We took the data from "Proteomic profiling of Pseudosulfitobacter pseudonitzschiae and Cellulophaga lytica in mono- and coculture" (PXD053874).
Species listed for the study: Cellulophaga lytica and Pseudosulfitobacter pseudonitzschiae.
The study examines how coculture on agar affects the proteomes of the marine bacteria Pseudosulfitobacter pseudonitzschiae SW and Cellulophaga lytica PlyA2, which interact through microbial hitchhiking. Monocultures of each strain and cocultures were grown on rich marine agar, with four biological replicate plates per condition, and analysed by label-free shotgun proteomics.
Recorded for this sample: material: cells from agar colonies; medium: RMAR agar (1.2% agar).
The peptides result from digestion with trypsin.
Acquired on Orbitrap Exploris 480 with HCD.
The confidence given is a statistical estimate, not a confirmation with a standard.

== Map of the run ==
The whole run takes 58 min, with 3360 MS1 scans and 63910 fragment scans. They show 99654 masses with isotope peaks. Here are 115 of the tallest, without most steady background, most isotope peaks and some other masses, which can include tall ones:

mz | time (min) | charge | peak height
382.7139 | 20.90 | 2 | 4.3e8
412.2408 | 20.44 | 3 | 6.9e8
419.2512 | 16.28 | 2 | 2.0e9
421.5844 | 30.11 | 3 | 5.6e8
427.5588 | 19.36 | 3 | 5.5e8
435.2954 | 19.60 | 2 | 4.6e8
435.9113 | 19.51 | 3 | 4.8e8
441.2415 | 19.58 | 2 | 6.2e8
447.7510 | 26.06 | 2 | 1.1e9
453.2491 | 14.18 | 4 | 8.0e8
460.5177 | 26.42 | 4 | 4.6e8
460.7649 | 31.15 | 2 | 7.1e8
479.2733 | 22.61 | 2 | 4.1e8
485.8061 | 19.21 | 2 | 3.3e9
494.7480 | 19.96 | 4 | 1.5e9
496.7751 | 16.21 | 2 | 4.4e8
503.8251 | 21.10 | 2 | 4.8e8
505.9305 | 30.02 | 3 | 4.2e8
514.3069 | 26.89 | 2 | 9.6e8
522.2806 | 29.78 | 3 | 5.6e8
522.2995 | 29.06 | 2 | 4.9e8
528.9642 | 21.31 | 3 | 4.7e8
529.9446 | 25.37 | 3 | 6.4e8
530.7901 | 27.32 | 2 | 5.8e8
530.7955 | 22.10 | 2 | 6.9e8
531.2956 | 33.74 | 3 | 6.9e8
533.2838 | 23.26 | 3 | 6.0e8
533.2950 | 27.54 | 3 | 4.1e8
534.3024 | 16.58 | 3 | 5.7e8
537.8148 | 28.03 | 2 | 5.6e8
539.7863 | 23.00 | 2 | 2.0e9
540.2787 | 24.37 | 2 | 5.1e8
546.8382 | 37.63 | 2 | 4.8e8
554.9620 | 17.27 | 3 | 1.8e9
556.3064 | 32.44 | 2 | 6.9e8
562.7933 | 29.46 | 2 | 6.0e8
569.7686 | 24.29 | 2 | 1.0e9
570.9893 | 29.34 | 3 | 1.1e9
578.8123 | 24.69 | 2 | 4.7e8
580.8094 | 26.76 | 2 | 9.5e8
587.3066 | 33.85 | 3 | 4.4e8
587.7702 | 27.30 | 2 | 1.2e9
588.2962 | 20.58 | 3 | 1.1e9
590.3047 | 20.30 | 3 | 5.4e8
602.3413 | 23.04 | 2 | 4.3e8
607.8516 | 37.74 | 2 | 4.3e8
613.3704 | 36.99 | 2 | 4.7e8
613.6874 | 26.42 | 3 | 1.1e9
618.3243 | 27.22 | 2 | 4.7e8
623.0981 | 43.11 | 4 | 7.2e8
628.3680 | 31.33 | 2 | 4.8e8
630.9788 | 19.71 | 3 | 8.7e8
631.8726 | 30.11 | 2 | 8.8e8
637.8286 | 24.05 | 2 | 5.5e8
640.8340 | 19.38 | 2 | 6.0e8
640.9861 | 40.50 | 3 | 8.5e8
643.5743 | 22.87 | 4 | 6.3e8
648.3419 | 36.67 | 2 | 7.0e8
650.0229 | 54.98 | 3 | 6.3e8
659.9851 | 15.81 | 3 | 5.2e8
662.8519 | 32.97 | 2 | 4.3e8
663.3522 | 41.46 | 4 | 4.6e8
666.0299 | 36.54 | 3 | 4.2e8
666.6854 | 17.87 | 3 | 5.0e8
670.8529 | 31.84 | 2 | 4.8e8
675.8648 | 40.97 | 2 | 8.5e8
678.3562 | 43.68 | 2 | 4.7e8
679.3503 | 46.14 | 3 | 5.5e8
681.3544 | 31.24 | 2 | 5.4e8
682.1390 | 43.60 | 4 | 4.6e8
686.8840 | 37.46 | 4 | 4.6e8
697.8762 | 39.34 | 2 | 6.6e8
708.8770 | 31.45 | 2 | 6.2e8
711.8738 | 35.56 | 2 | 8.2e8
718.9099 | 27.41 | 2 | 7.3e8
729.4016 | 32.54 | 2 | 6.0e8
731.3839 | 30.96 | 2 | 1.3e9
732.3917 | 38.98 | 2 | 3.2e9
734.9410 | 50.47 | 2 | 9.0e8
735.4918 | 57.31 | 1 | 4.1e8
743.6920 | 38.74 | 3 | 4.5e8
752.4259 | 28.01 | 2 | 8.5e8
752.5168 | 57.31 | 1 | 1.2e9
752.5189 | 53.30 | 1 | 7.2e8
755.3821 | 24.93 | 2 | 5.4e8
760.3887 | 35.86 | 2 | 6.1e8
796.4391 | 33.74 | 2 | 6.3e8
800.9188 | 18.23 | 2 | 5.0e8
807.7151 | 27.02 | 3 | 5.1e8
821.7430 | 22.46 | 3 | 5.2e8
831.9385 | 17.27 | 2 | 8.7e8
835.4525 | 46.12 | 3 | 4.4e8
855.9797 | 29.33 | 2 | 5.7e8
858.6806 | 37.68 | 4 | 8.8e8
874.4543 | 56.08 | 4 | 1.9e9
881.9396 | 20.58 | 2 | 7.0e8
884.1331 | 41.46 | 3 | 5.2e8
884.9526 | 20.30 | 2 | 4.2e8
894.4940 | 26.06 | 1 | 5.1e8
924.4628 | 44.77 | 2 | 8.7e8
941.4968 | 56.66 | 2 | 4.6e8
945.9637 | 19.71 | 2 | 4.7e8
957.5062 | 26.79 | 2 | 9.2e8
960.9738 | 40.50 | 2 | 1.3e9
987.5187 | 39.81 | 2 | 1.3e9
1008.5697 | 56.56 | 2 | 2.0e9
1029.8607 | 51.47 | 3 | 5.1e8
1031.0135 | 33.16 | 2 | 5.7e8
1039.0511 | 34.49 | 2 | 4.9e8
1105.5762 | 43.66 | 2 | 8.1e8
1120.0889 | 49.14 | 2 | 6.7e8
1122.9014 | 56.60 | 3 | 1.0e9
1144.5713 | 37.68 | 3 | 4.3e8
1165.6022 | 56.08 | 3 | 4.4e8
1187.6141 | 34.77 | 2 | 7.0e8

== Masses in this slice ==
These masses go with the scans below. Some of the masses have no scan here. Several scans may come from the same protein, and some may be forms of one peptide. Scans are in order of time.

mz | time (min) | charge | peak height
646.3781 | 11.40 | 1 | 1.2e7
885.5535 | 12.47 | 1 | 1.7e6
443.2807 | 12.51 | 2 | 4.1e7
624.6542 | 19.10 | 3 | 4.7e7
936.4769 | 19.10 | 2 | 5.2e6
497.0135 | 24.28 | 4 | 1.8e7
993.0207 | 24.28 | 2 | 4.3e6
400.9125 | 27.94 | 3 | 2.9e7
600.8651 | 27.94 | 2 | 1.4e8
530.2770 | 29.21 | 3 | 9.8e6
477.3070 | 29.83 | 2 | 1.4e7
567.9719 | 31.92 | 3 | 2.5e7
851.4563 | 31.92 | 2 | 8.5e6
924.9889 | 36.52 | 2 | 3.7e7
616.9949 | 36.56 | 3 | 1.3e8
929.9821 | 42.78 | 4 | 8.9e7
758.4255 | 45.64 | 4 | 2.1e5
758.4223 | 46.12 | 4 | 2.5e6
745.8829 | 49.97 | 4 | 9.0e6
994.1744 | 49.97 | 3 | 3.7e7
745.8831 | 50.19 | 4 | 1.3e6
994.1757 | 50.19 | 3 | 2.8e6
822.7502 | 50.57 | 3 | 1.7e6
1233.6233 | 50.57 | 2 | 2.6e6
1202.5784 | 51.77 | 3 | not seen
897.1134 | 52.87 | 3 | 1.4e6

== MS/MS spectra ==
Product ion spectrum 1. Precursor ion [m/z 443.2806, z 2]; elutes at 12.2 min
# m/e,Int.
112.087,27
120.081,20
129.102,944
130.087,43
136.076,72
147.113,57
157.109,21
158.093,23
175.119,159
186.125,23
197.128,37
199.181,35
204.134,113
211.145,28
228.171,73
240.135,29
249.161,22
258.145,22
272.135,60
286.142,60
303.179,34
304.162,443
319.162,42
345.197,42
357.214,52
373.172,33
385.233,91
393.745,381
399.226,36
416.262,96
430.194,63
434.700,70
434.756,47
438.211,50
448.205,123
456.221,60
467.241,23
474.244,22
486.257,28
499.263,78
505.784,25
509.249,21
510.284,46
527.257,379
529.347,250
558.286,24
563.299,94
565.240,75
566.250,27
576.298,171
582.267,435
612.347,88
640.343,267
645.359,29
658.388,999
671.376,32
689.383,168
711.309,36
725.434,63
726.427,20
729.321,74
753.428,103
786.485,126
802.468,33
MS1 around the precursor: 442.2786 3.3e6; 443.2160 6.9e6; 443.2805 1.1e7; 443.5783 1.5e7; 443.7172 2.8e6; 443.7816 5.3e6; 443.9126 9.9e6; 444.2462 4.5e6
Marked peaks:
mz,ion
175.119,y1
303.179,y2
416.262,y3
529.347,y4
658.388,y5
786.485,y6
393.745,y6++
228.171,b2
357.214,b3
157.109,y1-H2O
158.093,y1-NH3
385.233,y6-NH3++
211.145,b2-NH3
112.087,R-NH3 immonium
Suggested sequence: VKELLQR
Estimated confidence: 0.99
From: ATP synthase subunit beta (atpD, F0RER9)
Another precursor seems to contribute: RDPSAIIKEDGK/3 at m/z 443.58, with y1 147.113, y2 204.134, b2 272.135, y3 319.162, y4 448.205, b4 456.221, b5 527.257, y5 576.298, b6 640.343, y6 689.383, b7 753.428, y7 802.468

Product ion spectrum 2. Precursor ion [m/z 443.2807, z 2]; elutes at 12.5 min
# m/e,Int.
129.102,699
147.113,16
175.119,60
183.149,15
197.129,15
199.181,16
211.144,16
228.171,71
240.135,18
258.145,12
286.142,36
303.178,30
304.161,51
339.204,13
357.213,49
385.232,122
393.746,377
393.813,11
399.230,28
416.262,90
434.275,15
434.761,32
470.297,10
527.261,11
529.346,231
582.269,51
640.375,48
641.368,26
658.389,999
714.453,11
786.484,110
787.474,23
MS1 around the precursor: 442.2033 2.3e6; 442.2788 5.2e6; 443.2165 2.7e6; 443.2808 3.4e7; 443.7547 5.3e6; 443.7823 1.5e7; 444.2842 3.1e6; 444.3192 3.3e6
The same precursor as scan 1 and at about the same time. Recurring here: scan 1's b3, y1, y2, y3, y4, y5, y6 and y6++.
Marked peaks:
mz,ion
175.119,y1
303.178,y2
416.262,y3
529.346,y4
658.389,y5
786.484,y6
393.746,y6++
228.171,b2
357.213,b3
470.297,b4
640.375,y5-H2O
641.368,y5-NH3
385.232,y6-NH3++
211.144,b2-NH3
339.204,b3-H2O
434.275,prec-H2O++
240.135,KE-H2O internal
258.145,KE internal
Suggested sequence: VKELLQR
Estimated confidence: 0.99
From: ATP synthase subunit beta (atpD, F0RER9)

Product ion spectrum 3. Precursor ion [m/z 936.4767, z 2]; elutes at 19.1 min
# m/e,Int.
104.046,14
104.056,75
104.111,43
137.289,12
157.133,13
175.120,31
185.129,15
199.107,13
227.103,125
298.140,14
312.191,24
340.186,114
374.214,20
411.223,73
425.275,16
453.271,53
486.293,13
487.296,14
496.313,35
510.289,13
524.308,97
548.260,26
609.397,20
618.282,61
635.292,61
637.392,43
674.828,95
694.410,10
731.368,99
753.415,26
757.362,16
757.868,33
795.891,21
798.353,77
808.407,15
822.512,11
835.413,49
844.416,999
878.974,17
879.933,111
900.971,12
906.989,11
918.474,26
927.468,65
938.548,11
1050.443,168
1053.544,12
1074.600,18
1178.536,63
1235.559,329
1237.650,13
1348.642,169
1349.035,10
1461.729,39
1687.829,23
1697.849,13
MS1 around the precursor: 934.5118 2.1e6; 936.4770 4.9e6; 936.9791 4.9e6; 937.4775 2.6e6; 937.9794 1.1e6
Marked peaks:
mz,ion
175.120,y1
374.214,y3
548.260,y4
635.292,y5
798.353,y6
1050.443,y8
1178.536,y9
1235.559,y10
618.282,y10++
1348.642,y11
674.828,y11++
1461.729,y12
731.368,y12++
795.891,y13++
1687.829,y14
844.416,y14++
879.933,y15++
185.129,b2
411.223,b4
524.308,b5
637.392,b6
694.410,b7
822.512,b8
1074.600,b10
1237.650,b11
1697.849,b15
835.413,y14-H2O++
157.133,a2
496.313,a5
609.397,a6
927.468,prec-H2O++
199.107,PE-CO internal
227.103,PE internal
298.140,APE internal
340.186,PEI internal
453.271,PEIL internal
510.289,PEILG internal
Suggested sequence: LAPEILGKDHYSC[+71.0371]AQR
Estimated confidence: 0.90
From: ATP synthase subunit beta (atpD, F0RER9)

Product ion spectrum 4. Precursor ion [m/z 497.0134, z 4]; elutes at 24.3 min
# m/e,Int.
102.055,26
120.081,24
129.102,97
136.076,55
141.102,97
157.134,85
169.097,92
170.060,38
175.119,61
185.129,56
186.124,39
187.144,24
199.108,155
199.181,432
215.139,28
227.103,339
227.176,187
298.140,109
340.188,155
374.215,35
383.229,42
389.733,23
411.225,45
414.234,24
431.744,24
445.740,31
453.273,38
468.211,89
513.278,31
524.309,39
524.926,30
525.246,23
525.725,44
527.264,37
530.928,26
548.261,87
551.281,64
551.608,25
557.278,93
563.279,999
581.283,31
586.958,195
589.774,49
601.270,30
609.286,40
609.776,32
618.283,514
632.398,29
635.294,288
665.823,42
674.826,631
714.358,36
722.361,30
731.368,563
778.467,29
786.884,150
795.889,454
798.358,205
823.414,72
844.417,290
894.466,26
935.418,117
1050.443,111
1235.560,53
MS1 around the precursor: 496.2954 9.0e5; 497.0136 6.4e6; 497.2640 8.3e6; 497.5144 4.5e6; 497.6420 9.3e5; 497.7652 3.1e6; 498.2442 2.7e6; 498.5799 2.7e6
Relative to scan 3, the neutral mass is about 113.09 Da heavier. The peaks in common include that scan's y6, y8, y10, y10++, y11++, y12++, y13++ and y14++. Shifted by that mass: that scan's b4 to 524.309 (b5 here).
Marked peaks:
mz,ion
175.119,y1
374.215,y3
548.261,y4
635.294,y5
798.358,y6
935.418,y7
468.211,y7++
1050.443,y8
525.725,y8++
589.774,y9++
1235.560,y10
618.283,y10++
674.826,y11++
731.368,y12++
795.889,y13++
530.928,y13+++
844.417,y14++
563.279,y14+++
586.958,y15+++
227.176,b2
524.309,b5
609.776,y10-NH3++
665.823,y11-H2O++
722.361,y12-H2O++
786.884,y13-H2O++
199.181,a2
141.102,AP-CO internal
157.134,LA-CO internal
169.097,AP internal
185.129,LA internal
186.124,GK internal
199.108,PE-CO internal
227.103,PE internal
298.140,APE internal
340.188,PEI internal
411.225,LAPE internal
414.234,LGKD internal
453.273,PEIL internal
102.055,E immonium
136.076,Y immonium
Suggested sequence: ILAPEILGKDHYSC[+71.0371]AQR
Estimated confidence: 0.90
From: ATP synthase subunit beta (atpD, F0RER9)

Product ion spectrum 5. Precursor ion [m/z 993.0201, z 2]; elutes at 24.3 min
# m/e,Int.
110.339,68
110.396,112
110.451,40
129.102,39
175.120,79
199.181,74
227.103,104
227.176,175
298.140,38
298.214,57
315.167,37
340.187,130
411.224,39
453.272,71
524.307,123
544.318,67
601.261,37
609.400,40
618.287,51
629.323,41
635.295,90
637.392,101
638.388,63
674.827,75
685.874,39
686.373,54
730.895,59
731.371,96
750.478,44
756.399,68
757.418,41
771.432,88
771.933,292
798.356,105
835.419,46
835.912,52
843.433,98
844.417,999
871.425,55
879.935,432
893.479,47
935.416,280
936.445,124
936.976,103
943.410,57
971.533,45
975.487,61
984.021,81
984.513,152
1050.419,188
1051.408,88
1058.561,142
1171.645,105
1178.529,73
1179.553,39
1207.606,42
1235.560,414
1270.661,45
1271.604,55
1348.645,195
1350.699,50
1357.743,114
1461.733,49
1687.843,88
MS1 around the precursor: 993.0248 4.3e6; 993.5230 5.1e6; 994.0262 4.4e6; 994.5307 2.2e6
The same neutral mass as scan 4, at another charge and at about the same time. Shared peaks include scan 4's y5, y6, y7, y10, y10++, y11++, y12++ and y14++.
Marked peaks:
mz,ion
175.120,y1
635.295,y5
798.356,y6
935.416,y7
1178.529,y9
1235.560,y10
618.287,y10++
1348.645,y11
674.827,y11++
1461.733,y12
731.371,y12++
1687.843,y14
844.417,y14++
879.935,y15++
227.176,b2
298.214,b3
524.307,b5
637.392,b6
750.478,b7
835.419,y14-H2O++
835.912,y14-NH3++
871.425,y15-NH3++
199.181,a2
609.400,a6
984.021,prec-H2O++
984.513,prec-NH3++
227.103,PE internal
298.140,APE internal
340.187,PEI internal
411.224,LAPE internal
453.272,PEIL internal
638.388,PEILGK internal
Suggested sequence: ILAPEILGKDHYSC[+71.0371]AQR
Estimated confidence: 0.90
From: ATP synthase subunit beta (atpD, F0RER9)

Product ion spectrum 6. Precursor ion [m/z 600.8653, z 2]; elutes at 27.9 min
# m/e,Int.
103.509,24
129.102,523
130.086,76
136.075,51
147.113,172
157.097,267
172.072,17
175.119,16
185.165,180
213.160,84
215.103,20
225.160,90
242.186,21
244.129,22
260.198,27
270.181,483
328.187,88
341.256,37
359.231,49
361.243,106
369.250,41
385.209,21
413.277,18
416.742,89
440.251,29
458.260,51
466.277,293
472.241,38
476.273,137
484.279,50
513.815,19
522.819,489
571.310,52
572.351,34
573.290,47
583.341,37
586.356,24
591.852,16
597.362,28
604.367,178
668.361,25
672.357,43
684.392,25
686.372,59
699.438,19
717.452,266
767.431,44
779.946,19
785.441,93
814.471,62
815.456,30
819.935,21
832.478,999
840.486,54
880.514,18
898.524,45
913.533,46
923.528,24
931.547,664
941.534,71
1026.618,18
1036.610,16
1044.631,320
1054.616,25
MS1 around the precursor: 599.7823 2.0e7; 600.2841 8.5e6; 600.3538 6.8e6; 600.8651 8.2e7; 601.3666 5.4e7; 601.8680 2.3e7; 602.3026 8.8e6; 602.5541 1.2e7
Marked peaks:
mz,ion
147.113,y1
260.198,y2
361.243,y3
476.273,y4
604.367,y5
717.452,y6
359.231,y6++
832.478,y7
416.742,y7++
931.547,y8
466.277,y8++
1044.631,y9
522.819,y9++
572.351,y10++
157.097,b2
270.181,b3
369.250,b4
484.279,b5
597.362,b6
840.486,b8
941.534,b9
1054.616,b10
130.086,y1-NH3
458.260,y4-H2O
586.356,y5-H2O
699.438,y6-H2O
814.471,y7-H2O
815.456,y7-NH3
913.533,y8-H2O
1026.618,y9-H2O
513.815,y9-H2O++
923.528,b9-H2O
1036.610,b10-H2O
129.102,a2
242.186,a3
341.256,a4
185.165,VL-CO internal
213.160,VL internal
215.103,VD internal
244.129,KD internal
328.187,LVD internal
472.241,DIKD internal
Suggested sequence: GVLVDIKDTIK
Estimated confidence: 0.99
From: ATP synthase subunit beta (atpD, F0RER9)

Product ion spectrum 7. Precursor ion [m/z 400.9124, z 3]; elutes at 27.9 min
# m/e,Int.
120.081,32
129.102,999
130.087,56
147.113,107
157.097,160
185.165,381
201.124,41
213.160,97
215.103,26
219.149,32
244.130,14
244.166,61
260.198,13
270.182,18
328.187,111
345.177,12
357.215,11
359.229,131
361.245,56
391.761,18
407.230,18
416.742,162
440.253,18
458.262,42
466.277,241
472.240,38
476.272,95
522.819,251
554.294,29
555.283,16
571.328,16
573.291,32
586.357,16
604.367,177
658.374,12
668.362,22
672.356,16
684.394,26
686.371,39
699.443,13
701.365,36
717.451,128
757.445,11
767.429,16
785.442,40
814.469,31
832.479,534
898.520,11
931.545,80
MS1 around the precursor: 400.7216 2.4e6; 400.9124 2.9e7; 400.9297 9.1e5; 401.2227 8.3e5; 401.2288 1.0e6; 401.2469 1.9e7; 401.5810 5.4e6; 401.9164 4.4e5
Same neutral mass as scan 6, in a different charge state and at about the same time. Recurring here: scan 6's y5, y6, y6++, y7, y7++, y8, y8++ and y9++.
Marked peaks:
mz,ion
147.113,y1
260.198,y2
361.245,y3
476.272,y4
604.367,y5
717.451,y6
359.229,y6++
832.479,y7
416.742,y7++
931.545,y8
466.277,y8++
522.819,y9++
157.097,b2
270.182,b3
130.087,y1-NH3
458.262,y4-H2O
586.357,y5-H2O
699.443,y6-H2O
814.469,y7-H2O
129.102,a2
185.165,VL-CO internal
213.160,VL internal
215.103,VD internal
244.130,KD internal
328.187,LVD internal
345.177,KDT internal
357.215,DIK internal
472.240,DIKD internal
Suggested sequence: GVLVDIKDTIK
Estimated confidence: 0.99
From: ATP synthase subunit beta (atpD, F0RER9)

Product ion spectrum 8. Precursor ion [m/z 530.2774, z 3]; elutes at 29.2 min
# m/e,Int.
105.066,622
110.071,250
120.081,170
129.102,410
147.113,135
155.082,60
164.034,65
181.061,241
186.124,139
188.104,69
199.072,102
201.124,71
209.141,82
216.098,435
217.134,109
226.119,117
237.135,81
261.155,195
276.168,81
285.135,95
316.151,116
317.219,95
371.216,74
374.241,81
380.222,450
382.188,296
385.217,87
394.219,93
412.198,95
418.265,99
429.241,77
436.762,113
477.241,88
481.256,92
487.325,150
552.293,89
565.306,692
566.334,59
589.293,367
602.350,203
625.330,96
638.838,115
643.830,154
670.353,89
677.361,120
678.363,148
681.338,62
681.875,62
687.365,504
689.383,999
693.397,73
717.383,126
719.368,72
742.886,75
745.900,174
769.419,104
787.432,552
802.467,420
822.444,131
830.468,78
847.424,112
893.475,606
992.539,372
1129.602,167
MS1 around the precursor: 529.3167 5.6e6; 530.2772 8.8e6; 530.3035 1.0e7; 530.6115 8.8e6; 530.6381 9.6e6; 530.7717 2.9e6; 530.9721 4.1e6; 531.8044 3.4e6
Marked peaks:
mz,ion
147.113,y1
317.219,y3
418.265,y4
693.397,y6
822.444,y7
893.475,y8
992.539,y9
1129.602,y10
565.306,y10++
638.838,y11++
687.365,y12++
216.098,b2
129.102,y1-H2O
201.124,y4-NH3++
678.363,y12-H2O++
742.886,y13-NH3++
199.072,b2-NH3
188.104,a2
382.188,PFH internal
481.256,PFHV internal
552.293,PFHVA internal
681.338,PFHVAE internal
110.071,H immonium
120.081,F immonium
Suggested sequence: SQPFHVAEQFTGLK
Estimated confidence: 0.99
From: ATP synthase subunit beta (atpD, F0RER9)

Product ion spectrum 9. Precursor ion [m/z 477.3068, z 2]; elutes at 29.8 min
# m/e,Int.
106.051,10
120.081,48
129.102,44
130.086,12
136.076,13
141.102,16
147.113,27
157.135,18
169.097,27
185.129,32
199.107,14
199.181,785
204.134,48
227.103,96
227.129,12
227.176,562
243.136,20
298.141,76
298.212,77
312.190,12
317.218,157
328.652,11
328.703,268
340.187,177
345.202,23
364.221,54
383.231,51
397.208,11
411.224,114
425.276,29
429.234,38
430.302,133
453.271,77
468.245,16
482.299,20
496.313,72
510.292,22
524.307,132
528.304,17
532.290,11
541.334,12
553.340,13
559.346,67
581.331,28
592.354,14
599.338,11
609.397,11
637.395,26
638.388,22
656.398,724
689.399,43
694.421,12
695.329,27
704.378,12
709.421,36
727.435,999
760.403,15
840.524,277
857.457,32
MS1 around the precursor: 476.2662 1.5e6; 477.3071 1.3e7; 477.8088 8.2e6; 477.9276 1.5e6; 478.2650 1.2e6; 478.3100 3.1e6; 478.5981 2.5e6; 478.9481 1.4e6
Against scan 4, the neutral mass is about 1031.43 Da lighter. Shared peaks include scan 4's b2 and b5. Shifted by that mass, divided by the ion's charge: that scan's y10 to 204.134 (y2 here), y14++ to 328.703 (y6++ here).
Marked peaks:
mz,ion
147.113,y1
204.134,y2
317.218,y3
430.302,y4
559.346,y5
656.398,y6
328.703,y6++
727.435,y7
364.221,y7++
840.524,y8
227.176,b2
298.212,b3
524.307,b5
637.395,b6
129.102,y1-H2O
130.086,y1-NH3
541.334,y5-H2O
638.388,y6-H2O
709.421,y7-H2O
199.181,a2
496.313,a5
609.397,a6
141.102,AP-CO internal
157.135,LA-CO internal
169.097,AP internal
185.129,LA internal
199.107,PE-CO internal
227.103,PE internal
243.136,EI internal
298.141,APE internal
340.187,PEI internal
411.224,LAPE internal
453.271,PEIL internal
510.292,PEILG internal
Suggested sequence: ILAPEILGK
Estimated confidence: 0.99
From: ATP synthase subunit beta (atpD, F0RER9)

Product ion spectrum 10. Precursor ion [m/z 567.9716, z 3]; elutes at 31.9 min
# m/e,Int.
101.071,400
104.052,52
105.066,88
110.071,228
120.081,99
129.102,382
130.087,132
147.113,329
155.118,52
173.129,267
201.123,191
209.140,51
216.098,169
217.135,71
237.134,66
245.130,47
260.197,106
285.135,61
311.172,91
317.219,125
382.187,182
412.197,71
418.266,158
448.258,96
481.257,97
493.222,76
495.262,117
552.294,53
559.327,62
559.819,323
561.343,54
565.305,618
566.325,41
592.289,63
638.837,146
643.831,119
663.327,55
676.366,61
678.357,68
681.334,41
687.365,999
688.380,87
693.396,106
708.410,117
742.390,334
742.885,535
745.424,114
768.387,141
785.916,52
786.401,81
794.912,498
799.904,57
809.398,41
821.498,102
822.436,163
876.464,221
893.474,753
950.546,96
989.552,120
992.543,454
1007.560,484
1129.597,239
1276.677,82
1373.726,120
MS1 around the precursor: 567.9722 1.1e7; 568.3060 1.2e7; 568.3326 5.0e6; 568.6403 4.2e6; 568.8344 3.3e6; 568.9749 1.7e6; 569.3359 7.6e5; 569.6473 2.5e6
Against scan 8, this peptide measures about 113.08 Da heavier. The peaks in common include that scan's y6, y7, y8, y9, y10, y10++, y11++ and y12++.
Marked peaks:
mz,ion
147.113,y1
260.197,y2
317.219,y3
418.266,y4
693.396,y6
822.436,y7
893.474,y8
992.543,y9
1129.597,y10
565.305,y10++
1276.677,y11
638.837,y11++
1373.726,y12
687.365,y12++
794.912,y14++
201.123,b2
129.102,y1-H2O
130.087,y1-NH3
676.366,y6-NH3
678.357,y12-H2O++
742.390,y13-H2O++
742.885,y13-NH3++
786.401,y14-NH3++
311.172,b3-H2O
173.129,a2
209.140,HV-CO internal
216.098,SQ internal
217.135,PF-CO internal
237.134,HV internal
245.130,PF internal
285.135,FH internal
382.187,PFH internal
481.257,PFHV internal
552.294,PFHVA internal
681.334,PFHVAE internal
101.071,Q immonium
110.071,H immonium
120.081,F immonium
Suggested sequence: LSQPFHVAEQFTGLK
Estimated confidence: 0.99
From: ATP synthase subunit beta (atpD, F0RER9)

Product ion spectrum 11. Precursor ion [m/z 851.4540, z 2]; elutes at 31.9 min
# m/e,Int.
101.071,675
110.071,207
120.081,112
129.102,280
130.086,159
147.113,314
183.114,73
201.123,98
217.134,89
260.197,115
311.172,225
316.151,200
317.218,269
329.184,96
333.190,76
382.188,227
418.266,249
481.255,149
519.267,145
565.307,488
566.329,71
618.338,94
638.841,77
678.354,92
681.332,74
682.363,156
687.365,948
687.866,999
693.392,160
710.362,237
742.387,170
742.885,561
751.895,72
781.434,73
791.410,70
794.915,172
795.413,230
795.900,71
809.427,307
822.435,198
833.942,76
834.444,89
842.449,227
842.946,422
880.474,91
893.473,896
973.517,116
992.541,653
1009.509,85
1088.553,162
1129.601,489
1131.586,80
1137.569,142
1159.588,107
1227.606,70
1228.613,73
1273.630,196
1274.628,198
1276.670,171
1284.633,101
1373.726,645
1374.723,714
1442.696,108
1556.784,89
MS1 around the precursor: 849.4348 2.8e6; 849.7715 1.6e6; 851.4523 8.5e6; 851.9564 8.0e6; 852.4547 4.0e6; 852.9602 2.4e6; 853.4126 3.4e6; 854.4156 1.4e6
The same neutral mass as scan 10, at another charge and at about the same time. Shared peaks include that scan's y9, y10, y10++, y11, y11++, y12, y12++ and y14++.
Marked peaks:
mz,ion
147.113,y1
260.197,y2
317.218,y3
418.266,y4
693.392,y6
822.435,y7
893.473,y8
992.541,y9
1129.601,y10
565.307,y10++
1276.670,y11
638.841,y11++
1373.726,y12
687.365,y12++
794.915,y14++
201.123,b2
329.184,b3
710.362,b6
809.427,b7
880.474,b8
1009.509,b9
1137.569,b10
1284.633,b11
1442.696,b13
129.102,y1-H2O
130.086,y1-NH3
678.354,y12-H2O++
742.387,y13-H2O++
742.885,y13-NH3++
183.114,b2-H2O
311.172,b3-H2O
682.363,a6
781.434,a7
842.449,prec-H2O++
842.946,prec-NH3++
382.188,PFH internal
481.255,PFHV internal
681.332,PFHVAE internal
101.071,Q immonium
110.071,H immonium
120.081,F immonium
687.866,y12++ isotope
795.413,y14++ isotope
1374.723,y12 isotope
Suggested sequence: LSQPFHVAEQFTGLK
Estimated confidence: 0.99
From: ATP synthase subunit beta (atpD, F0RER9)

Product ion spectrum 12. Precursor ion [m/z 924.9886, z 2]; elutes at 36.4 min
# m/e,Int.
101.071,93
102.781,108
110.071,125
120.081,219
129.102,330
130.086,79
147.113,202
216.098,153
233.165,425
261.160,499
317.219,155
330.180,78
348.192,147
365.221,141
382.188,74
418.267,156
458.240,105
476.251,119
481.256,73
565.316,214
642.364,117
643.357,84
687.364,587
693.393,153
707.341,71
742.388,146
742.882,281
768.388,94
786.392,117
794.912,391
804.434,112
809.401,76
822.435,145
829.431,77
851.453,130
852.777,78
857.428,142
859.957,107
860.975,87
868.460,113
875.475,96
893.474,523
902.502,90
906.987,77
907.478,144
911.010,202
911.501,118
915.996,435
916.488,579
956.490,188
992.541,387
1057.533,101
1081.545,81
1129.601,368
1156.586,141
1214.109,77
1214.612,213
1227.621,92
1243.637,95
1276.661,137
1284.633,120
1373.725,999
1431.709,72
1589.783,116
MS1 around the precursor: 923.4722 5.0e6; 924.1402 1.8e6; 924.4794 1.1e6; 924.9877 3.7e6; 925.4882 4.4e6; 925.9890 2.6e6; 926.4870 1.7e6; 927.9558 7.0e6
Against scan 11, this peptide measures about 147.07 Da heavier. Recurring here: scan 11's y7, y8, y9, y10, y11, y12, y12++ and y14++. Moved by the same mass: scan 11's b2 to 348.192 (b3 here), b3 to 476.251 (b4 here), b6 to 857.428 (b7 here), b7 to 956.490 (b8 here), b9 to 1156.586 (b10 here).
Marked peaks:
mz,ion
147.113,y1
317.219,y3
418.267,y4
693.393,y6
822.435,y7
893.474,y8
992.541,y9
1129.601,y10
1276.661,y11
1373.725,y12
687.364,y12++
794.912,y14++
851.453,y15++
261.160,b2
348.192,b3
476.251,b4
857.428,b7
956.490,b8
1156.586,b10
1284.633,b11
1431.709,b12
1589.783,b14
129.102,y1-H2O
130.086,y1-NH3
804.434,y7-H2O
742.388,y13-H2O++
742.882,y13-NH3++
330.180,b3-H2O
458.240,b4-H2O
786.392,b14-H2O++
233.165,a2
829.431,a7
216.098,SQ internal
382.188,PFH internal
481.256,PFHV internal
101.071,Q immonium
110.071,H immonium
120.081,F immonium
Suggested sequence: FLSQPFHVAEQFTGLK
Estimated confidence: 0.99
From: ATP synthase subunit beta (atpD, F0RER9)

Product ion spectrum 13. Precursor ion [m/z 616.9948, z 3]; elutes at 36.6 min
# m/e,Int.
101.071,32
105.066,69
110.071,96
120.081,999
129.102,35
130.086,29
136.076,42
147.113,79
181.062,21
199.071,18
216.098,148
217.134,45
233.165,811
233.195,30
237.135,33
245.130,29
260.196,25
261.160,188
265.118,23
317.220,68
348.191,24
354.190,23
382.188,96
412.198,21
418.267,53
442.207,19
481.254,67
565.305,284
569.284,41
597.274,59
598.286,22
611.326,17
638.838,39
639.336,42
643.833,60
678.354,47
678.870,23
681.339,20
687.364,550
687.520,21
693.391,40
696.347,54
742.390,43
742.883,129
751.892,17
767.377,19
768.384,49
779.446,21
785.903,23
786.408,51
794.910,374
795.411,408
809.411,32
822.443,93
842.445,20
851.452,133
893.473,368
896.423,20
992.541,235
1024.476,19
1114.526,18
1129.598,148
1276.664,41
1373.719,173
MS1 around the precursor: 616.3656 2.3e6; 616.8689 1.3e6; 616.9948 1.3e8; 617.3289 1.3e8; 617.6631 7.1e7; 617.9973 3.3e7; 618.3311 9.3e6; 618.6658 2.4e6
Same neutral mass as scan 12, in a different charge state and at about the same time. The peaks in common include scan 12's y8, y9, y10, y11, y12, y12++, y14++ and y15++.
Marked peaks:
mz,ion
147.113,y1
260.196,y2
317.220,y3
418.267,y4
693.391,y6
822.443,y7
893.473,y8
992.541,y9
1129.598,y10
565.305,y10++
1276.664,y11
638.838,y11++
1373.719,y12
687.364,y12++
794.910,y14++
851.452,y15++
261.160,b2
348.191,b3
129.102,y1-H2O
130.086,y1-NH3
678.354,y12-H2O++
742.390,y13-H2O++
742.883,y13-NH3++
785.903,y14-H2O++
842.445,y15-H2O++
233.165,a2
216.098,SQ internal
217.134,PF-CO internal
237.135,HV internal
245.130,PF internal
382.188,PFH internal
481.254,PFHV internal
681.339,PFHVAE internal
101.071,Q immonium
110.071,H immonium
120.081,F immonium
639.336,y11++ isotope
795.411,y14++ isotope
Suggested sequence: FLSQPFHVAEQFTGLK
Estimated confidence: 0.99
From: ATP synthase subunit beta (atpD, F0RER9)

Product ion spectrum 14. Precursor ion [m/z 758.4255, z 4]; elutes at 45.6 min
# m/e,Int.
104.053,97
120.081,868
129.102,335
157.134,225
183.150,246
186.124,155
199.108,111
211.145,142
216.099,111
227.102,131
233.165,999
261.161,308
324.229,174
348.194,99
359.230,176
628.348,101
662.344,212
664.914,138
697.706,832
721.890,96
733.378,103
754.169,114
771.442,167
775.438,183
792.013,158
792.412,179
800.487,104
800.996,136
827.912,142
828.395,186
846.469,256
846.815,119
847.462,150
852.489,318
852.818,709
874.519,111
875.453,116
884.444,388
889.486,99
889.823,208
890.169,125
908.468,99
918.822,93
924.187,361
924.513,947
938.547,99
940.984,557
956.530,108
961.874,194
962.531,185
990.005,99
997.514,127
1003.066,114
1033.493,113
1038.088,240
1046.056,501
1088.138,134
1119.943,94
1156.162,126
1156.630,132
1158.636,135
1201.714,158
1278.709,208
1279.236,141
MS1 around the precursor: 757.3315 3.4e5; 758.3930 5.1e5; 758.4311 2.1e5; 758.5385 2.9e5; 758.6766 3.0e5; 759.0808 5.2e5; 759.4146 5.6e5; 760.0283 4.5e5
Against scan 13, the neutral mass is about 1181.71 Da heavier. The peaks in common include scan 13's b2 and b3. Shifted by that mass, divided by the ion's charge: scan 13's y10++ to 1156.162 (y21++ here).
Marked peaks:
mz,ion
359.230,y6++
664.914,y12++
800.487,y15++
1038.088,y19++
1156.162,y21++
852.489,y23+++
924.187,y25+++
961.874,y26+++
261.161,b2
348.194,b3
924.513,b25+++
129.102,y1-H2O
233.165,a2
754.169,prec-NH3++++
120.081,F immonium
800.996,y15++ isotope
852.818,y23+++ isotope
Suggested sequence: FLSQPFHVAEQFTGLKGVLVDIKDTIK
Estimated confidence: 0.90
From: ATP synthase subunit beta (atpD, F0RER9)

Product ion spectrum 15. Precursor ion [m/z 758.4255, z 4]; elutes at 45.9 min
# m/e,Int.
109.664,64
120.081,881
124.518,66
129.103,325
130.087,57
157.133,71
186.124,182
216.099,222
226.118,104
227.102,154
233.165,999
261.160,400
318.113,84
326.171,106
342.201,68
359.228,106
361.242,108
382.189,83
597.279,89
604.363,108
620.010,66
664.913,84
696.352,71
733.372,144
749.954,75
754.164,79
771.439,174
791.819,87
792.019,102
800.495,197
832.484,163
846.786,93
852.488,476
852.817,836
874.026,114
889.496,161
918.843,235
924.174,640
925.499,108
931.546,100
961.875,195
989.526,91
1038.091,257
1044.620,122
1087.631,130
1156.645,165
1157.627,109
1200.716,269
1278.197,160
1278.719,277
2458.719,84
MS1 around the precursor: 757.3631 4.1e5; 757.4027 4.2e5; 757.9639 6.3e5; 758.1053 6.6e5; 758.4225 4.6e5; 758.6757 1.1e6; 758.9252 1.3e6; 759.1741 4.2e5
The same precursor as scan 14 and at about the same time. Shared peaks include that scan's b2, y6++, y12++, y15++, y19++, y25+++ and y26+++.
Marked peaks:
mz,ion
361.242,y3
604.363,y5
359.228,y6++
832.484,y7
931.546,y8
1044.620,y9
1200.716,y11
664.913,y12++
749.954,y14++
800.495,y15++
874.026,y16++
1038.091,y19++
1087.631,y20++
924.174,y25+++
961.875,y26+++
261.160,b2
1157.627,b21++
1278.197,b23++
852.488,b23+++
129.103,y1-H2O
130.087,y1-NH3
233.165,a2
754.164,prec-NH3++++
186.124,KG internal
216.099,SQ internal
226.118,QP internal
382.189,PFH internal
120.081,F immonium
852.817,b23+++ isotope
Suggested sequence: FLSQPFHVAEQFTGLKGVLVDIKDTIK
Estimated confidence: 0.99
From: ATP synthase subunit beta (atpD, F0RER9)

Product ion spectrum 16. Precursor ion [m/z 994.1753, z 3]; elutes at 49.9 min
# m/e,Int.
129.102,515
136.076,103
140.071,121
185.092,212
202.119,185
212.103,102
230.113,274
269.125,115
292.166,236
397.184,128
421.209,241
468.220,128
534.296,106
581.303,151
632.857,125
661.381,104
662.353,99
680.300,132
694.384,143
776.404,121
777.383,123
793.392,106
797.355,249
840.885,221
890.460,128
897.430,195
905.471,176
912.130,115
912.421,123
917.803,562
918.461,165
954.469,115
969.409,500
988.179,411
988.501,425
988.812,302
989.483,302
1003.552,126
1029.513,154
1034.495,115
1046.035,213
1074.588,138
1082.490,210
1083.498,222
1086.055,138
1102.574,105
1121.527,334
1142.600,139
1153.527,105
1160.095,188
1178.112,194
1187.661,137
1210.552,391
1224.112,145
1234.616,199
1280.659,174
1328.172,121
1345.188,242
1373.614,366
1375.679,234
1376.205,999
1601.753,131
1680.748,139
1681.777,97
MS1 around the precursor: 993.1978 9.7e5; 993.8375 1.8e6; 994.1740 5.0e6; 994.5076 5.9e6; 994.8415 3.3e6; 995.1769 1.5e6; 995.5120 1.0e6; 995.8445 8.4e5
Marked peaks:
mz,ion
661.381,y6
776.404,y7
1034.495,y9
1121.527,y10
1234.616,y11
1680.748,y15
840.885,y15++
897.430,y16++
989.483,y18++
1046.035,y19++
1102.574,y20++
1160.095,y21++
1224.112,y22++
1280.659,y23++
1345.188,y24++
292.166,b2
421.209,b3
534.296,b4
662.353,b5
777.383,b6
890.460,b7
1003.552,b8
1074.588,b9
1187.661,b10
1029.513,b18-H2O++
988.179,prec-H2O+++
988.501,prec-NH3+++
136.076,Y immonium
Suggested sequence: YKELQDIIAILGMEELSEEDKMAVGR
Estimated confidence: 0.99
From: ATP synthase subunit beta (atpD, F0RER9)

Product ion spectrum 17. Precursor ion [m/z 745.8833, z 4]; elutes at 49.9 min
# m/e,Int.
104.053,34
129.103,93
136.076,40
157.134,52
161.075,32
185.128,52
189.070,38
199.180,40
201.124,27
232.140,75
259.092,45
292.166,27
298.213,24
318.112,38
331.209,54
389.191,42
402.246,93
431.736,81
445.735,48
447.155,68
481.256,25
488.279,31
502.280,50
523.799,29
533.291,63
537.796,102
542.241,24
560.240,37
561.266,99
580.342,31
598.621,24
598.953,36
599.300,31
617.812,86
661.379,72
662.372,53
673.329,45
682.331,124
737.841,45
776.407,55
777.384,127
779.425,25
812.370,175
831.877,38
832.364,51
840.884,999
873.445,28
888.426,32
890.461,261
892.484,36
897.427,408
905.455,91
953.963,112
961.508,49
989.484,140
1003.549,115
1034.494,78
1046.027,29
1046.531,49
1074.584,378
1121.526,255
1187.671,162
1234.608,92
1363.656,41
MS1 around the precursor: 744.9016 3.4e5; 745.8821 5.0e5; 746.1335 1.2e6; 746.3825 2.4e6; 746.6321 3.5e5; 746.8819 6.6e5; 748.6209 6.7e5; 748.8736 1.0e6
The same neutral mass as scan 16, at another charge and at about the same time. Shared peaks include scan 16's y7, y9, y10, y11, y15++, y16++, y18++ and y19++.
Marked peaks:
mz,ion
232.140,y2
331.209,y3
402.246,y4
533.291,y5
661.379,y6
776.407,y7
905.455,y8
1034.494,y9
1121.526,y10
561.266,y10++
1234.608,y11
617.812,y11++
1363.656,y12
682.331,y12++
812.370,y14++
840.884,y15++
897.427,y16++
598.621,y16+++
953.963,y17++
989.484,y18++
1046.027,y19++
292.166,b2
777.384,b6
389.191,b6++
890.461,b7
445.735,b7++
1003.549,b8
502.280,b8++
1074.584,b9
537.796,b9++
1187.671,b10
888.426,y8-NH3
673.329,y12-H2O++
737.841,y13-H2O++
831.877,y15-H2O++
832.364,y15-NH3++
873.445,b7-NH3
157.134,IA-CO internal
161.075,GM-CO internal
185.128,IA internal
189.070,GM internal
201.124,LS internal
259.092,EE internal
298.213,IIA internal
318.112,GME internal
447.155,GMEE internal
104.053,M immonium
136.076,Y immonium
598.953,y16+++ isotope
1046.531,y19++ isotope
Suggested sequence: YKELQDIIAILGMEELSEEDKMAVGR
Estimated confidence: 0.99
From: ATP synthase subunit beta (atpD, F0RER9)

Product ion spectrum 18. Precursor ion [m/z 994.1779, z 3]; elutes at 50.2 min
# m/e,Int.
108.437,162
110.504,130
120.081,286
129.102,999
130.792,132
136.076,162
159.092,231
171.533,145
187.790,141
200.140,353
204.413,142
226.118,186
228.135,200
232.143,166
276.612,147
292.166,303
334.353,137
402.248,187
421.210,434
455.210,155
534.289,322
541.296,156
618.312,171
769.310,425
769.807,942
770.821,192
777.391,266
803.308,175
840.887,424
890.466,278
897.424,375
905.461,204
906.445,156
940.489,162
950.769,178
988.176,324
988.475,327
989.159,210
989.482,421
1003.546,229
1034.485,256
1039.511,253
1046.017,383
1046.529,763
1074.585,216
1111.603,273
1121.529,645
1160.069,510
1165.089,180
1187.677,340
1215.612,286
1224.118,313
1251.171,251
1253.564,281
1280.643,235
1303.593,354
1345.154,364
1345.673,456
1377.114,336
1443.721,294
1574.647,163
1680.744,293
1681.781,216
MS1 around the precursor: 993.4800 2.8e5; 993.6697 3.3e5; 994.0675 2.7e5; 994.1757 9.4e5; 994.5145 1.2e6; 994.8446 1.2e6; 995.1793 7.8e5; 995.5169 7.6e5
The same neutral mass as scan 17, at another charge and at about the same time. The peaks in common include that scan's y4, y8, y9, y10, y15++, y16++, y18++ and y19++.
Marked peaks:
mz,ion
232.143,y2
402.248,y4
905.461,y8
1034.485,y9
1121.529,y10
1680.744,y15
840.887,y15++
897.424,y16++
989.482,y18++
1046.017,y19++
1160.069,y21++
1224.118,y22++
1280.643,y23++
1345.154,y24++
292.166,b2
421.210,b3
534.289,b4
777.391,b6
890.466,b7
1003.546,b8
1074.585,b9
1187.677,b10
1215.612,b21-H2O++
988.176,prec-H2O+++
228.135,AVG internal
136.076,Y immonium
Suggested sequence: YKELQDIIAILGMEELSEEDKMAVGR
Estimated confidence: 0.99
From: ATP synthase subunit beta (atpD, F0RER9)

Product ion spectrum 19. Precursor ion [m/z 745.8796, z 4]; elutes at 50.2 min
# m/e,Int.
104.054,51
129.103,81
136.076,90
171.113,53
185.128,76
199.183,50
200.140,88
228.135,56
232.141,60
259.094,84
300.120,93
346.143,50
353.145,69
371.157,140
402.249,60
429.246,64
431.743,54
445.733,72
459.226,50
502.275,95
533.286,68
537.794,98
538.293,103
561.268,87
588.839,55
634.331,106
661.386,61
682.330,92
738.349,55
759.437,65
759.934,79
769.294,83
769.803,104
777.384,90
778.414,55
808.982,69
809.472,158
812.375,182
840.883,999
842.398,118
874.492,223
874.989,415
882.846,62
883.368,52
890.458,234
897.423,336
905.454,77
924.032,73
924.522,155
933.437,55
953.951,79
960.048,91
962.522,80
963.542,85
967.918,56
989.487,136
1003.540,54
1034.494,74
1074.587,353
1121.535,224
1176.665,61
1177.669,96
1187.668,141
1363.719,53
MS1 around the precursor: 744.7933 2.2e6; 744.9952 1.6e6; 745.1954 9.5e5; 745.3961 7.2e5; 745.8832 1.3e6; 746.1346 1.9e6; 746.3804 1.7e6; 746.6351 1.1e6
The same neutral mass as scan 16, in a different charge state and at about the same time. Recurring here: scan 16's b9, b10, y6, y9, y10, y15++, y16++ and y18++.
Marked peaks:
mz,ion
232.141,y2
402.249,y4
533.286,y5
661.386,y6
905.454,y8
1034.494,y9
1121.535,y10
561.268,y10++
682.330,y12++
812.375,y14++
840.883,y15++
897.423,y16++
953.951,y17++
989.487,y18++
777.384,b6
890.458,b7
445.733,b7++
1003.540,b8
502.275,b8++
1074.587,b9
537.794,b9++
1187.668,b10
738.349,y13-NH3++
171.113,LG internal
185.128,IA internal
228.135,AVG internal
259.094,EE internal
104.054,M immonium
136.076,Y immonium
538.293,b9++ isotope
Suggested sequence: YKELQDIIAILGMEELSEEDKMAVGR
Estimated confidence: 0.99
From: ATP synthase subunit beta (atpD, F0RER9)

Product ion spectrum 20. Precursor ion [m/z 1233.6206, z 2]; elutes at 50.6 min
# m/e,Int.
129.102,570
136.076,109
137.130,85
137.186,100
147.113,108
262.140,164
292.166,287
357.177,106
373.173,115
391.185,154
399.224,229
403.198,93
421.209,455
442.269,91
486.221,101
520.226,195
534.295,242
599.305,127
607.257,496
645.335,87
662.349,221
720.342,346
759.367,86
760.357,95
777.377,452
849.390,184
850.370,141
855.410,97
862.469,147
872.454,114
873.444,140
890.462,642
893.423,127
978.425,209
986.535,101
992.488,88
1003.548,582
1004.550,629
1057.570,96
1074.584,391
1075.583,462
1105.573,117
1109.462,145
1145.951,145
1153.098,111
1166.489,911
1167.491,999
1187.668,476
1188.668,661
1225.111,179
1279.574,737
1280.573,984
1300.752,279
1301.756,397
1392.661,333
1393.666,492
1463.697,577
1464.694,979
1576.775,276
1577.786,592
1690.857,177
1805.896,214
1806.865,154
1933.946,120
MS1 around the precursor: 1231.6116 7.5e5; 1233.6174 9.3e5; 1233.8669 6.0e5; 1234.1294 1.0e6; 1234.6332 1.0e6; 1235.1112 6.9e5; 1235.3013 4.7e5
Relative to scan 19, this peptide measures about 514.26 Da lighter. Recurring here: scan 19's b6, b7, b8, b9 and b10. Shifted by that mass: that scan's y8 to 391.185 (y3 here), y9 to 520.226 (y4 here).
Marked peaks:
mz,ion
147.113,y1
262.140,y2
391.185,y3
520.226,y4
607.257,y5
720.342,y6
849.390,y7
978.425,y8
1109.462,y9
1166.489,y10
1279.574,y11
1392.661,y12
1463.697,y13
1576.775,y14
292.166,b2
421.209,b3
534.295,b4
662.349,b5
777.377,b6
890.462,b7
1003.548,b8
1074.584,b9
1187.668,b10
1300.752,b11
129.102,y1-H2O
373.173,y3-H2O
403.198,b3-H2O
759.367,b6-H2O
760.357,b6-NH3
872.454,b7-H2O
873.444,b7-NH3
862.469,a7
1225.111,prec-NH3++
357.177,LQD internal
486.221,ELQD internal
136.076,Y immonium
1004.550,b8 isotope
1075.583,b9 isotope
1167.491,y10 isotope
1188.668,b10 isotope
1280.573,y11 isotope
1301.756,b11 isotope
1393.666,y12 isotope
1464.694,y13 isotope
Suggested sequence: YKELQDIIAILGMEELSEEDK
Estimated confidence: 0.99
From: ATP synthase subunit beta (atpD, F0RER9)

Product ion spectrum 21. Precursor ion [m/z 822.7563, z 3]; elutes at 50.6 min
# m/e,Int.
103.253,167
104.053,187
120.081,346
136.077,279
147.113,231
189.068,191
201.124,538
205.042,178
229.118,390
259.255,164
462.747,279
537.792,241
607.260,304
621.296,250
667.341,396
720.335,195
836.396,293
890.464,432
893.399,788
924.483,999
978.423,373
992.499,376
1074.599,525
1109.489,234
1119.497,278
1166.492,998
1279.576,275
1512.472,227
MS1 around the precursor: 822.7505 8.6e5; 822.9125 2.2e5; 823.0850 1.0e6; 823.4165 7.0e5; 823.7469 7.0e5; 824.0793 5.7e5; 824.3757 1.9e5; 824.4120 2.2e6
The same neutral mass as scan 20, in a different charge state and at about the same time. The peaks in common include scan 20's b7, b9, y1, y5, y6, y8, y10 and y11.
Marked peaks:
mz,ion
147.113,y1
607.260,y5
720.335,y6
978.423,y8
1166.492,y10
1279.576,y11
890.464,b7
1074.599,b9
537.792,b9++
104.053,M immonium
136.077,Y immonium
Suggested sequence: YKELQDIIAILGMEELSEEDK
Estimated confidence: 0.90
From: ATP synthase subunit beta (atpD, F0RER9)

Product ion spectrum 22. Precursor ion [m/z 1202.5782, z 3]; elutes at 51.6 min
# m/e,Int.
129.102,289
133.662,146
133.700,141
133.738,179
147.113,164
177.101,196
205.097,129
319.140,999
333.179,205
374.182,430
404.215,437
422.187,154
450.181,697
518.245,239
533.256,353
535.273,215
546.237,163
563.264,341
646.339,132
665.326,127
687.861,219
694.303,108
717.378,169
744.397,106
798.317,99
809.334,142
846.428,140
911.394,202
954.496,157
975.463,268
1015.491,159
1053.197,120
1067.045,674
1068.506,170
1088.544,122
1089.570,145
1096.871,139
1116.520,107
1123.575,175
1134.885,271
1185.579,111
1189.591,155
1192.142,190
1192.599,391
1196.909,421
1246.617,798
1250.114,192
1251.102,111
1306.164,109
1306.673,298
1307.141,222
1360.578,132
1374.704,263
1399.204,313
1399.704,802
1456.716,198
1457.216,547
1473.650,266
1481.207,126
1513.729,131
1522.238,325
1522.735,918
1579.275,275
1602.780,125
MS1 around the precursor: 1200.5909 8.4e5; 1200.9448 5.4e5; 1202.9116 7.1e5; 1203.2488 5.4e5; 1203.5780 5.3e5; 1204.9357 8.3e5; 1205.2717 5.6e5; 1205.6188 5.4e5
Marked peaks:
mz,ion
147.113,y1
333.179,y3
404.215,y4
533.256,y5
646.339,y6
717.378,y7
846.428,y8
975.463,y9
1088.544,y10
1189.591,y11
1246.617,y12
1374.704,y13
687.861,y13++
744.397,y14++
1067.045,y20++
1123.575,y21++
1306.164,y24++
1399.204,y26++
1456.716,y27++
1522.238,y28++
205.097,b2
319.140,b3
450.181,b4
563.264,b5
694.303,b6
809.334,b7
1360.578,b12
1473.650,b13
1116.520,b20++
129.102,y1-H2O
1513.729,y28-NH3++
546.237,b5-NH3
1307.141,b24-H2O++
177.101,a2
422.187,a4
535.273,a5
1196.909,prec-NH3+++
1306.673,y24++ isotope
1399.704,y26++ isotope
1457.216,y27++ isotope
1522.735,y28++ isotope
Suggested sequence: GFNMIMDGELDHLPESAFNLKGTIEEAIEAGEK
Estimated confidence: 0.99
From: ATP synthase subunit beta (atpD, F0RER9)

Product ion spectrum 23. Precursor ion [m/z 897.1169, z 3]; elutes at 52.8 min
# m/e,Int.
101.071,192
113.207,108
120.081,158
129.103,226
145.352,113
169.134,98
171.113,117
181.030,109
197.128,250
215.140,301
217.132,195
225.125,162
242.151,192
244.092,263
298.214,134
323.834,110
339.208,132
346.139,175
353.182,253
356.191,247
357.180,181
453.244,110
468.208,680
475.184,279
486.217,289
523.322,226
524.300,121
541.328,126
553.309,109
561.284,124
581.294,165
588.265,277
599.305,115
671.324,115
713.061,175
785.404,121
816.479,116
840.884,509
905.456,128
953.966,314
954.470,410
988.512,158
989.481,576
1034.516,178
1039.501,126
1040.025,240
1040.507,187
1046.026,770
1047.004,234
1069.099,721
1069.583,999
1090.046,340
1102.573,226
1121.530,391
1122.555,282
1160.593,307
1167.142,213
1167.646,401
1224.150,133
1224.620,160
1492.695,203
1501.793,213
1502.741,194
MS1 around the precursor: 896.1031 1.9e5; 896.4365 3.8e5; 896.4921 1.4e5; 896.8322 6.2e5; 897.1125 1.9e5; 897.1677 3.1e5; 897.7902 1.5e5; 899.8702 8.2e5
Against scan 19, this peptide measures about 291.16 Da lighter. The peaks in common include that scan's y8, y10, y15++, y17++ and y18++. Shifted by that mass: scan 19's b6 to 486.217 (b4 here), b7 to 599.305 (b5 here).
Marked peaks:
mz,ion
905.456,y8
1121.530,y10
1492.695,y13
840.884,y15++
953.966,y17++
989.481,y18++
1046.026,y19++
1102.573,y20++
486.217,b4
599.305,b5
225.125,b2-H2O
353.182,b3-H2O
468.208,b4-H2O
581.294,b5-H2O
215.140,a2
298.214,IIA internal
101.071,Q immonium
954.470,y17++ isotope
Suggested sequence: ELQDIIAILGMEELSEEDKMAVGR
Estimated confidence: 0.90
From: ATP synthase subunit beta (atpD, F0RER9)

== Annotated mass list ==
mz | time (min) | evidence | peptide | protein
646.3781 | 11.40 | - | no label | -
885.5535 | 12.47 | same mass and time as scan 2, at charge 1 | VKELLQR | atpD
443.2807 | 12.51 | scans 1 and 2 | VKELLQR | atpD
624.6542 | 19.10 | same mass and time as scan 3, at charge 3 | LAPEILGKDHYSC[+71.0371]AQR | atpD
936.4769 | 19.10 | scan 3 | LAPEILGKDHYSC[+71.0371]AQR | atpD
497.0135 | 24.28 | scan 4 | ILAPEILGKDHYSC[+71.0371]AQR | atpD
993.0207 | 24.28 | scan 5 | ILAPEILGKDHYSC[+71.0371]AQR | atpD
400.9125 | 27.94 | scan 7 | GVLVDIKDTIK | atpD
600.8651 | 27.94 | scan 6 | GVLVDIKDTIK | atpD
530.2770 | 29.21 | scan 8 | SQPFHVAEQFTGLK | atpD
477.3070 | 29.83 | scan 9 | ILAPEILGK | atpD
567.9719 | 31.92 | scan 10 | LSQPFHVAEQFTGLK | atpD
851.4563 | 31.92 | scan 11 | LSQPFHVAEQFTGLK | atpD
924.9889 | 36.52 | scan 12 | FLSQPFHVAEQFTGLK | atpD
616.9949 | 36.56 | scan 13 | FLSQPFHVAEQFTGLK | atpD
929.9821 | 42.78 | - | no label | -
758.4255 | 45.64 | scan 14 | FLSQPFHVAEQFTGLKGVLVDIKDTIK | atpD
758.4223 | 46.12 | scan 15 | FLSQPFHVAEQFTGLKGVLVDIKDTIK | atpD
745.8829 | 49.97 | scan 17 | YKELQDIIAILGMEELSEEDKMAVGR | atpD
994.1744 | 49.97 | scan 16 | YKELQDIIAILGMEELSEEDKMAVGR | atpD
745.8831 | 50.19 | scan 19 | YKELQDIIAILGMEELSEEDKMAVGR | atpD
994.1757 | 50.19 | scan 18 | YKELQDIIAILGMEELSEEDKMAVGR | atpD
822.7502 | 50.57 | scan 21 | YKELQDIIAILGMEELSEEDK | atpD
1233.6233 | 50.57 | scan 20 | YKELQDIIAILGMEELSEEDK | atpD
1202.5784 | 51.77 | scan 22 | GFNMIMDGELDHLPESAFNLKGTIEEAIEAGEK | atpD
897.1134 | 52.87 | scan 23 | ELQDIIAILGMEELSEEDKMAVGR | atpD

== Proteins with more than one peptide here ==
- Scans 1, 2, 3, 4, 5, 6, 7, 8, 9, 10, 11, 12, 13, 14, 15, 16, 17, 18, 19, 20, 21, 22 and 23: 13 peptides of ATP synthase subunit beta (atpD, F0RER9). These scans cover residues 382-431 and 438-497 of its 502 residues.